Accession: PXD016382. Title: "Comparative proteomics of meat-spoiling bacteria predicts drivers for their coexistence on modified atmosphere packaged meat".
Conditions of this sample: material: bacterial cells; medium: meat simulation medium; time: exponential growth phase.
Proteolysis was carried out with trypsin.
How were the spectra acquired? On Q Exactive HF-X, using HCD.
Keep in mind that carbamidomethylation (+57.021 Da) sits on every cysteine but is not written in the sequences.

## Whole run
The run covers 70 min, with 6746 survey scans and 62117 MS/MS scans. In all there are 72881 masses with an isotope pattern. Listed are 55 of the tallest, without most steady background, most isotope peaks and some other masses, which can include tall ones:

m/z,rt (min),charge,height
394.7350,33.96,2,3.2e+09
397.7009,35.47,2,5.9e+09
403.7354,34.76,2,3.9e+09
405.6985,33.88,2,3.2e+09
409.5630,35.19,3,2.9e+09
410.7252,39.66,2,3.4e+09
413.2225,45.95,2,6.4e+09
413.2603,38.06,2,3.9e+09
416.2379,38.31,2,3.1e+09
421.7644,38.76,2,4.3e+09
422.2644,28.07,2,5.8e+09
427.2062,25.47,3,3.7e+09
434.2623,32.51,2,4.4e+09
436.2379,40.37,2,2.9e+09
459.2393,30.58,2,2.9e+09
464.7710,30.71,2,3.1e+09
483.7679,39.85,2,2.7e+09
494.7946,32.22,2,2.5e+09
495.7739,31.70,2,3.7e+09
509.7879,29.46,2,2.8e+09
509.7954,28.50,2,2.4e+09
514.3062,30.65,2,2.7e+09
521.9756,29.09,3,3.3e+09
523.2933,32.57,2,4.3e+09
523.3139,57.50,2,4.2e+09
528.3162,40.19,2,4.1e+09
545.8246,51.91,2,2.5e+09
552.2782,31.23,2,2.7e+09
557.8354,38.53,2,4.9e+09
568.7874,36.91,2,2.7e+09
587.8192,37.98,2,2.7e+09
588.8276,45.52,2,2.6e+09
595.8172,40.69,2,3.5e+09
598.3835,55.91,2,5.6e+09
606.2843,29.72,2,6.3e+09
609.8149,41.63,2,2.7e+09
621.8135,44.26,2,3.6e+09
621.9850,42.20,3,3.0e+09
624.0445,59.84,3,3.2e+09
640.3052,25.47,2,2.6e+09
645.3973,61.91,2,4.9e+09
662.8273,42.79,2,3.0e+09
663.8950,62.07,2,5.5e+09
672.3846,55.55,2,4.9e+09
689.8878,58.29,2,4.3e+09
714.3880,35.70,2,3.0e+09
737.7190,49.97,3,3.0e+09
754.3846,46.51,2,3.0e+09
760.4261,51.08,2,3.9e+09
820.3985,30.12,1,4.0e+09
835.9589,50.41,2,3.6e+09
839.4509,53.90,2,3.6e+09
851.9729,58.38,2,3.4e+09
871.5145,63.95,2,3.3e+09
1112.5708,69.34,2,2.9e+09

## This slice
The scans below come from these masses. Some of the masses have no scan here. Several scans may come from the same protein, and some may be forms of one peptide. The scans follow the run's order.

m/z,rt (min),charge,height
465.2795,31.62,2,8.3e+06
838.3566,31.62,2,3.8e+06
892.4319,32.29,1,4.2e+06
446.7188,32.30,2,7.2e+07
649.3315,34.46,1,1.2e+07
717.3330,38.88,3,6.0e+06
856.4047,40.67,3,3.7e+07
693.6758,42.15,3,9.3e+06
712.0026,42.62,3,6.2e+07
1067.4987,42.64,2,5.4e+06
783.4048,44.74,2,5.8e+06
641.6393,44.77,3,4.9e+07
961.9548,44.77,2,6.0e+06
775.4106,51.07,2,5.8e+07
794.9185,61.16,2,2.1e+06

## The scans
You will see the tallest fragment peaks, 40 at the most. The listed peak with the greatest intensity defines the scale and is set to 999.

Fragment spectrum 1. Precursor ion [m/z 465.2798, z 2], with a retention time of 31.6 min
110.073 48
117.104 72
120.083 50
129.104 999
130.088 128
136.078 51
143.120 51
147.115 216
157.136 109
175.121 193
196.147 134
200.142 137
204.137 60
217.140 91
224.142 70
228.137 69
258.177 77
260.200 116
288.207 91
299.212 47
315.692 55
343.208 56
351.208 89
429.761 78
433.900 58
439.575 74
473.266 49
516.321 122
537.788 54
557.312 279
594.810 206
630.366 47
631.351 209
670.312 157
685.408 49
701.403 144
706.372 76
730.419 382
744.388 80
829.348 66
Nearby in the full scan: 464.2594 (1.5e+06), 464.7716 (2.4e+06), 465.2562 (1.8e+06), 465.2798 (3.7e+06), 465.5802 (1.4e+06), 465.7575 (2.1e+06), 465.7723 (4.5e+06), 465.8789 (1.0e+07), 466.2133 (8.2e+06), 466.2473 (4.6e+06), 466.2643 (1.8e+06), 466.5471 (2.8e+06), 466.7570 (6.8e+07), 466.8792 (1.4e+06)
Peak annotations:
- 175.121: y1 +R
- 288.207: y2 +I
- 516.321: y4 +VE
- 631.351: y5 +D
- 730.419: y6 +V
- 429.761: y7(2+) +K
- 200.142: b2 +AK
- 299.212: b3 +V
Leading candidate: AKVDVEIR [high]

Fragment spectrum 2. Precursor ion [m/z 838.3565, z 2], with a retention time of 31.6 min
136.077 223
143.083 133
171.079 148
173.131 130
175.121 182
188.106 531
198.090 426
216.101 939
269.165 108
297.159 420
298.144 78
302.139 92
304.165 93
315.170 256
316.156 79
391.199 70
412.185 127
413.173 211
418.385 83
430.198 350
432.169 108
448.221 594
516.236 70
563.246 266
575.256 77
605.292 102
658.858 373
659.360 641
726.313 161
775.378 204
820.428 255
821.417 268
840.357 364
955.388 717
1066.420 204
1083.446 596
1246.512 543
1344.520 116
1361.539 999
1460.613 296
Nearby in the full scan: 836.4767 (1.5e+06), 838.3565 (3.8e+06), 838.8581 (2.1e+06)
Peak annotations:
- 175.121: y1 +R
- 304.165: y2 +E
- 391.199: y3 +S
- 448.221: y4 +G
- 563.246: y5 +D
- 726.313: y6 +Y
- 840.357: y7 +N
- 955.388: y8 +D
- 1083.446: y9 +Q
- 1246.512: y10 +Y
- 1361.539: y11 +D
- 1460.613: y12 +V
- 216.101: b2 +NT
- 315.170: b3 +V
- 430.198: b4 +D
- 1066.420: y9-17
- 1344.520: y11-17
- 198.090: b2-18
- 297.159: b3-18
- 298.144: b3-17
- 412.185: b4-18
- 413.173: b4-17
- 575.256: b5-18
- 188.106: a2
- 316.156: TVD internal
- 136.077: Y immonium
Leading candidate: NTVDYQDNYDGSER [high]

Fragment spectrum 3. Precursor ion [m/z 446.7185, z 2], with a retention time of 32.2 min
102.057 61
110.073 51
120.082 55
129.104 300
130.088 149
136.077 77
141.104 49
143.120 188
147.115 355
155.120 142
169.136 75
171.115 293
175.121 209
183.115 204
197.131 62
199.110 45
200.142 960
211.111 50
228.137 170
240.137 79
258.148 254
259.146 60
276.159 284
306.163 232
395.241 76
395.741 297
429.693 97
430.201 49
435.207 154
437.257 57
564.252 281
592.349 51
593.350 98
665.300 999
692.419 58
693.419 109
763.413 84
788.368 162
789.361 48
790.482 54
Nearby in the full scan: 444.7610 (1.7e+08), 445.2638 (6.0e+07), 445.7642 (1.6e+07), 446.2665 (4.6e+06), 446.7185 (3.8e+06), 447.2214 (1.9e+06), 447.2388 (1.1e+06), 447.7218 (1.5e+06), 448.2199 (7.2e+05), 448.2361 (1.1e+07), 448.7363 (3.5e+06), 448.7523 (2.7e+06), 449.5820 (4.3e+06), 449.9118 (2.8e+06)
Peak annotations:
- 175.121: y1 +R
- 306.163: y2 +M
- 435.207: y3 +E
- 564.252: y4 +E
- 665.300: y5 +T
- 228.137: b2 +NL
- 211.111: b2-17
- 200.142: a2
- 102.057: E immonium
Leading candidate: NLTEEMR [high]

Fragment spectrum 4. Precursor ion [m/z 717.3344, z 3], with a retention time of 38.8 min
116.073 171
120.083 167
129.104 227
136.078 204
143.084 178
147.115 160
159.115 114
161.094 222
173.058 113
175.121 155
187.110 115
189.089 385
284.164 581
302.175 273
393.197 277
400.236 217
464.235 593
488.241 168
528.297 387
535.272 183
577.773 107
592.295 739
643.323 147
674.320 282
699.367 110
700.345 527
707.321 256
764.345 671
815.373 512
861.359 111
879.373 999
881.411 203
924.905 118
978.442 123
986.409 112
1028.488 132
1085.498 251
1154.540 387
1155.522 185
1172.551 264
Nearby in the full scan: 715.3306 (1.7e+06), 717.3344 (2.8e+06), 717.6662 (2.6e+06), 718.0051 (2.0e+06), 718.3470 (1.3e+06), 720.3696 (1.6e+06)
Peak annotations:
- 175.121: y1 +R
- 393.197: y3 +AM[Oxidation]
- 464.235: y4 +A
- 535.272: y5 +A
- 592.295: y6 +G
- 707.321: y7 +D
- 764.345: y8 +G
- 879.373: y9 +D
- 978.442: y10 +V
- 924.905: y19(2+)
- 189.089: b2 +ST
- 302.175: b3 +L
- 1028.488: b10
- 1172.551: b12 +GS
- 400.236: y4-64
- 528.297: y6-64
- 643.323: y7-64
- 700.345: y8-64
- 815.373: y9-64
- 861.359: y9-18
- 284.164: b3-18
- 1154.540: b12-18
- 1155.522: b12-17
- 577.773: b12-18(2+)
- 161.094: a2
- 143.084: AA internal
- 159.115: SV-28 internal
- 173.058: DG internal
- 187.110: SV internal
- 120.083: F immonium
Leading candidate: STLVDGHGNFGSVDGDGAAAM[Oxidation]R [high]

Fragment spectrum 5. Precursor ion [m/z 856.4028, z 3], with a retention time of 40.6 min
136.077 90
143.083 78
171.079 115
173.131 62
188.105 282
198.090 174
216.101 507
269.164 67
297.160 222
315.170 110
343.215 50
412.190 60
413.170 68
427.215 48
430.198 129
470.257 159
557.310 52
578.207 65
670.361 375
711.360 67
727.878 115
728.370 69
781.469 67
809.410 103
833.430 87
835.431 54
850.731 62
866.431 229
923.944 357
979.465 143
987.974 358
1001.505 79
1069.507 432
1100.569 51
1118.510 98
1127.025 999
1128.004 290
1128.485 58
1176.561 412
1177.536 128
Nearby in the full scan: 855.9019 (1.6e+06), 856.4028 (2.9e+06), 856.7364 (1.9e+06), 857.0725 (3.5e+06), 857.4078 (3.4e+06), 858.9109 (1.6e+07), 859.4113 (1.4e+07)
Against scan 2, this peptide measures about 891.49 Da heavier. Shared peaks include that scan's b2, b3 and b4.
Peak annotations:
- 343.215: y3 +PAR
- 781.469: y7
- 670.361: y12(2+)
- 727.878: y13(2+) +D
- 809.410: y14(2+) +Y
- 866.431: y15(2+) +N
- 923.944: y16(2+) +D
- 987.974: y17(2+) +Q
- 1069.507: y18(2+) +Y
- 1127.025: y19(2+) +D
- 1176.561: y20(2+) +V
- 216.101: b2 +NT
- 315.170: b3 +V
- 430.198: b4 +D
- 979.465: y17-17(2+)
- 1118.510: y19-17(2+)
- 198.090: b2-18
- 297.160: b3-18
- 412.190: b4-18
- 413.170: b4-17
- 188.105: a2
- 850.731: p-17(3+)
- 136.077: Y immonium
Leading candidate: NTVDYQDNYDGSEREPEVLPAR [high]

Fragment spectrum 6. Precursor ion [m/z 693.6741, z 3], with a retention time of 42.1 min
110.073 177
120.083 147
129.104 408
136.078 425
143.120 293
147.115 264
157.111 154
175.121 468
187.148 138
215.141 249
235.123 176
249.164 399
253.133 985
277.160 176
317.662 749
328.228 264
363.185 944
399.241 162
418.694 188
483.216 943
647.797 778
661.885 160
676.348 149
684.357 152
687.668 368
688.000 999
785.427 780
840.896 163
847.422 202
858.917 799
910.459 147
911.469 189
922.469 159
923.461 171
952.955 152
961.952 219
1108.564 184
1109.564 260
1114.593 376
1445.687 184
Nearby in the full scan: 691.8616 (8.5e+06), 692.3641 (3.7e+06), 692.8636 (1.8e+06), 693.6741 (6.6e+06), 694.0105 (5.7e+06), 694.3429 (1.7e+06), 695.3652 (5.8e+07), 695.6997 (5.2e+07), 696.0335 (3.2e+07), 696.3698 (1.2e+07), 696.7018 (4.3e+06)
Peak annotations:
- 175.121: y1 +R
- 363.185: y3 +GM
- 317.662: y5(2+) +RD
- 418.694: y7(2+) +SD
- 483.216: y8(2+) +E
- 647.797: y11(2+) +LTD
- 840.896: y15(2+)
- 961.952: y17(2+) +IE
- 399.241: b3 +RIE
- 785.427: b7
- 1114.593: b10 +LTD
- 1445.687: b13 +ESD
- 858.917: b15(2+) +RD
- 952.955: b17(2+) +GM
- 157.111: y1-18
- 687.668: p-18(3+)
- 688.000: p-17(3+)
- 187.148: IT-28 internal
- 215.141: IT internal
Leading candidate: RIEGITDLTDESDRDGMR [fairly high]

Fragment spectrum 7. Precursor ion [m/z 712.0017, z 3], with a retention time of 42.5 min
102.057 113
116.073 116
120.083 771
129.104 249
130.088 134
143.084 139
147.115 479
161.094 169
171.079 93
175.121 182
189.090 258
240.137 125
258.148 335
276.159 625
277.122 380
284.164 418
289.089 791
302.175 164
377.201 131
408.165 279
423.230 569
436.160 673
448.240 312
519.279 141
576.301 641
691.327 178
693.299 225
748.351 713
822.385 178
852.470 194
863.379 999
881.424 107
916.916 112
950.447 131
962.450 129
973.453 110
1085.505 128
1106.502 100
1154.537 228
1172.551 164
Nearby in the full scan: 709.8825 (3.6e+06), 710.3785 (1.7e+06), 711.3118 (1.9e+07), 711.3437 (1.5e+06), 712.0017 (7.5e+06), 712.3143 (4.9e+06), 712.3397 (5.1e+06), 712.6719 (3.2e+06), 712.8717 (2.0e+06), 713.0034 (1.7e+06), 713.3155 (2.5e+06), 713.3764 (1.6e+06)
Against scan 4, this peptide measures about 16.00 Da lighter. The peaks in common include that scan's b2, b3, b12 and y1. Moved by the same mass: that scan's y3 to 377.201, y4 to 448.240, y5 to 519.279, y6 to 576.301, y7 to 691.327.
Peak annotations:
- 175.121: y1 +R
- 377.201: y3 +AM
- 448.240: y4 +A
- 519.279: y5 +A
- 576.301: y6 +G
- 691.327: y7 +D
- 748.351: y8 +G
- 863.379: y9 +D
- 962.450: y10 +V
- 1106.502: y12 +GS
- 916.916: y19(2+)
- 973.453: y20(2+) +L
- 189.090: b2 +ST
- 302.175: b3 +L
- 881.424: b9
- 1172.551: b12 +FGS
- 171.079: b2-18
- 284.164: b3-18
- 1154.537: b12-18
- 161.094: a2
- 143.084: AA internal
- 120.083: F immonium
Leading candidate: STLVDGHGNFGSVDGDGAAAMR [high]

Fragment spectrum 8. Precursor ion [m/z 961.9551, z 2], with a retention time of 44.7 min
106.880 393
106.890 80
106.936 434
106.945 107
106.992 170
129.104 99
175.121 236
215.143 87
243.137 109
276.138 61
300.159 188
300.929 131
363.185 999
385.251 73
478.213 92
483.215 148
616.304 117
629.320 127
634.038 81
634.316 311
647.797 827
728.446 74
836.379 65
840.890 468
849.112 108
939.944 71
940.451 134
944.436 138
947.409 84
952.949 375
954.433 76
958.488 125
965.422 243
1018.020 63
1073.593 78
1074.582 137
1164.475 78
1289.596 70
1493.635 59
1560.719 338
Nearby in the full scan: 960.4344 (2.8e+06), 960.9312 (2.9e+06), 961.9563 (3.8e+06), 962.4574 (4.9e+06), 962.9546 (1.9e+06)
Against scan 6, the neutral mass is about 156.10 Da lighter. Shared peaks include that scan's y1, y3, y8(2+), y11(2+) and y15(2+). Moved by the same mass: that scan's b3 to 243.137 (b2 here), b7 to 629.320 (b6 here), b10 to 958.488 (b9 here), b13 to 1289.596 (b12 here).
Peak annotations:
- 175.121: y1 +R
- 363.185: y3 +GM
- 478.213: y4 +D
- 634.316: y5 +R
- 836.379: y7 +SD
- 965.422: y8 +E
- 483.215: y8(2+)
- 647.797: y11(2+) +LTD
- 840.890: y15(2+)
- 243.137: b2 +IE
- 300.159: b3 +G
- 629.320: b6 +ITD
- 958.488: b9 +LTD
- 1289.596: b12 +ESD
- 1560.719: b14 +RD
- 616.304: y5-18
- 947.409: y8-18
- 1164.475: y10-17
- 1493.635: y13-17
- 215.143: a2
- 952.949: p-18(2+)
Leading candidate: IEGITDLTDESDRDGMR [high]

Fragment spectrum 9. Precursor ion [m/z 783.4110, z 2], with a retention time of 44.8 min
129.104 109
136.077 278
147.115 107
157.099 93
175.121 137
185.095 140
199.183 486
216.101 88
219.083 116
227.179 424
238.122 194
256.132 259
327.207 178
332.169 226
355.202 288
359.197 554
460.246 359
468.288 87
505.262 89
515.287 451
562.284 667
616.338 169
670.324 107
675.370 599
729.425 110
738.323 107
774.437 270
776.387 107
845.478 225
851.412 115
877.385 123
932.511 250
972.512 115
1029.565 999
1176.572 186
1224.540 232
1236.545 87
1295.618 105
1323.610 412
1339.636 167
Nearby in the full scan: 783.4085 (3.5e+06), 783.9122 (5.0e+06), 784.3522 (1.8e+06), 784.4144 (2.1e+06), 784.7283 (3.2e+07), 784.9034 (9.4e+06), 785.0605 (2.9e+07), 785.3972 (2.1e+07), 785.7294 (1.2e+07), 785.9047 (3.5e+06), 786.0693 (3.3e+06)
Peak annotations:
- 147.115: y1 +K
- 359.197: y3 +PD
- 460.246: y4 +T
- 616.338: y6 +GV
- 729.425: y7 +L
- 972.512: y9 +NE
- 1176.572: y11 +GM[Oxidation]
- 1339.636: y12 +Y
- 670.324: y12(2+)
- 227.179: b2 +IL
- 129.104: y1-18
- 199.183: a2
- 355.202: GVTP internal
- 136.077: Y immonium
Leading candidate: ILYGM[Oxidation]NELGVTPDK [high]
Looks chimeric with: GGTDAGAAHISNNGVPSAVIGVCAR/3 at m/z 784.40, with y1 175.121, b3 216.101, y4 505.262, y5 562.284, y6 675.370, b9 738.323, y7 774.437, y8 845.478, b10 851.412, y9 932.511, y10 1029.565

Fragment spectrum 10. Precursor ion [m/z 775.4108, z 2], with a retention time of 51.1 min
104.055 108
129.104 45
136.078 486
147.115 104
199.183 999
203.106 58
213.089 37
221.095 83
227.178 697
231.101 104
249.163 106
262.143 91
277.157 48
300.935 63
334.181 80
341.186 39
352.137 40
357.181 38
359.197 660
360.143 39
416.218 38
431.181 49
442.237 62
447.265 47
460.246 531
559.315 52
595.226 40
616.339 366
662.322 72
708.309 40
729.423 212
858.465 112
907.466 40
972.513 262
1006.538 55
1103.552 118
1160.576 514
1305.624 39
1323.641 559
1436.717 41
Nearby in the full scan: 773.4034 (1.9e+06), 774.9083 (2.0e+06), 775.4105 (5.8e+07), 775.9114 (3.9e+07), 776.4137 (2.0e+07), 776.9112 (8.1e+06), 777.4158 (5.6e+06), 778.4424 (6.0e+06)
Relative to scan 9, the neutral mass is about 16.00 Da lighter. Recurring here: scan 9's b2, y1, y3, y4, y6, y7 and y9. Moved by the same mass, divided by the ion's charge: that scan's y11 to 1160.576, y12 to 1323.641, y12(2+) to 662.322.
Peak annotations:
- 147.115: y1 +K
- 262.143: y2 +D
- 359.197: y3 +P
- 460.246: y4 +T
- 559.315: y5 +V
- 616.339: y6 +G
- 729.423: y7 +L
- 858.465: y8 +E
- 972.513: y9 +N
- 1103.552: y10 +M
- 1160.576: y11 +G
- 1323.641: y12 +Y
- 662.322: y12(2+)
- 1436.717: y13 +L
- 227.178: b2 +IL
- 447.265: b4 +YG
- 129.104: y1-18
- 341.186: y3-18
- 442.237: y4-18
- 1305.624: y12-18
- 199.183: a2
- 213.089: PD internal
- 221.095: YG internal
- 249.163: LY-28 internal
- 277.157: LY internal
- 334.181: LYG internal
- 352.137: YGM internal
- 357.181: NEL internal
- 104.055: M immonium
- 136.078: Y immonium
Leading candidate: ILYGMNELGVTPDK [high]

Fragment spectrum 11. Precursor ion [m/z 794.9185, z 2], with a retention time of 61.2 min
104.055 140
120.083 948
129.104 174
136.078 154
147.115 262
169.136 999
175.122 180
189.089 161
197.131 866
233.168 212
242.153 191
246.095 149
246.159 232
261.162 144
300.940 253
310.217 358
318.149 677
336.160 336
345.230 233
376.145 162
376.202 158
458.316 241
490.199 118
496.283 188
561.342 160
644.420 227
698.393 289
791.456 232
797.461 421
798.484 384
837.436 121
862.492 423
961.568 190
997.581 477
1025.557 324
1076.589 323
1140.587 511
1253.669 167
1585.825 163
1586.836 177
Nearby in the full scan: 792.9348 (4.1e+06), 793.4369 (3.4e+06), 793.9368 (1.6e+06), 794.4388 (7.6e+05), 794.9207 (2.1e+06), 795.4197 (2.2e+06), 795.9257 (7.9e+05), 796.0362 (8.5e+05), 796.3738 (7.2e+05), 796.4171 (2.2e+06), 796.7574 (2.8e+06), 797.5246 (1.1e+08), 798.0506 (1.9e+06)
Peak annotations:
- 175.122: y1 +R
- 246.159: y2 +A
- 345.230: y3 +V
- 458.316: y4 +I
- 644.420: y6 +SV
- 791.456: y7 +M[Oxidation]
- 862.492: y8 +A
- 1025.557: y9 +Y
- 1140.587: y10 +D
- 1253.669: y11 +L
- 189.089: b2 +TS
- 336.160: b3 +F
- 1076.589: y10-64
- 318.149: b3-18
- 233.168: FL-28 internal
- 261.162: FL internal
- 104.055: M immonium
- 120.083: F immonium
- 136.078: Y immonium
Leading candidate: TSFLDYAM[Oxidation]SVIVAR [high]

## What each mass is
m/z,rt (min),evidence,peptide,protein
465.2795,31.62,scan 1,AKVDVEIR,gyrA
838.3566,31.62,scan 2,NTVDYQDNYDGSER,gyrA
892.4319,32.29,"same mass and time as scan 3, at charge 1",NLTEEMR,gyrA
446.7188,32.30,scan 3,NLTEEMR,gyrA
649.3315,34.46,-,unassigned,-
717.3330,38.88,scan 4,STLVDGHGNFGSVDGDGAAAM[Oxidation]R,gyrA
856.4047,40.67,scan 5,NTVDYQDNYDGSEREPEVLPAR,gyrA
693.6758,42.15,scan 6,RIEGITDLTDESDRDGMR,gyrA
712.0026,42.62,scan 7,STLVDGHGNFGSVDGDGAAAMR,gyrA
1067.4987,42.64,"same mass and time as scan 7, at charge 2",STLVDGHGNFGSVDGDGAAAMR,gyrA
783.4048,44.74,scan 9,ILYGM[Oxidation]NELGVTPDK,gyrA
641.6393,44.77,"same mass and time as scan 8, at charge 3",IEGITDLTDESDRDGMR,gyrA
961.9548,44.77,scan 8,IEGITDLTDESDRDGMR,gyrA
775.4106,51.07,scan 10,ILYGMNELGVTPDK,gyrA
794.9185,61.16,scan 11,TSFLDYAM[Oxidation]SVIVAR,gyrA

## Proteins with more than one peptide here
- Scans 1, 2, 3, 4, 5, 6, 7, 8, 9, 10 and 11: 9 peptides of DNA gyrase subunit A (gyrA, A0A2R8A4Q2). These scans cover residues 13-33, 49-62, 101-122, 142-163, 245-252 and 285-302 of its 828 residues.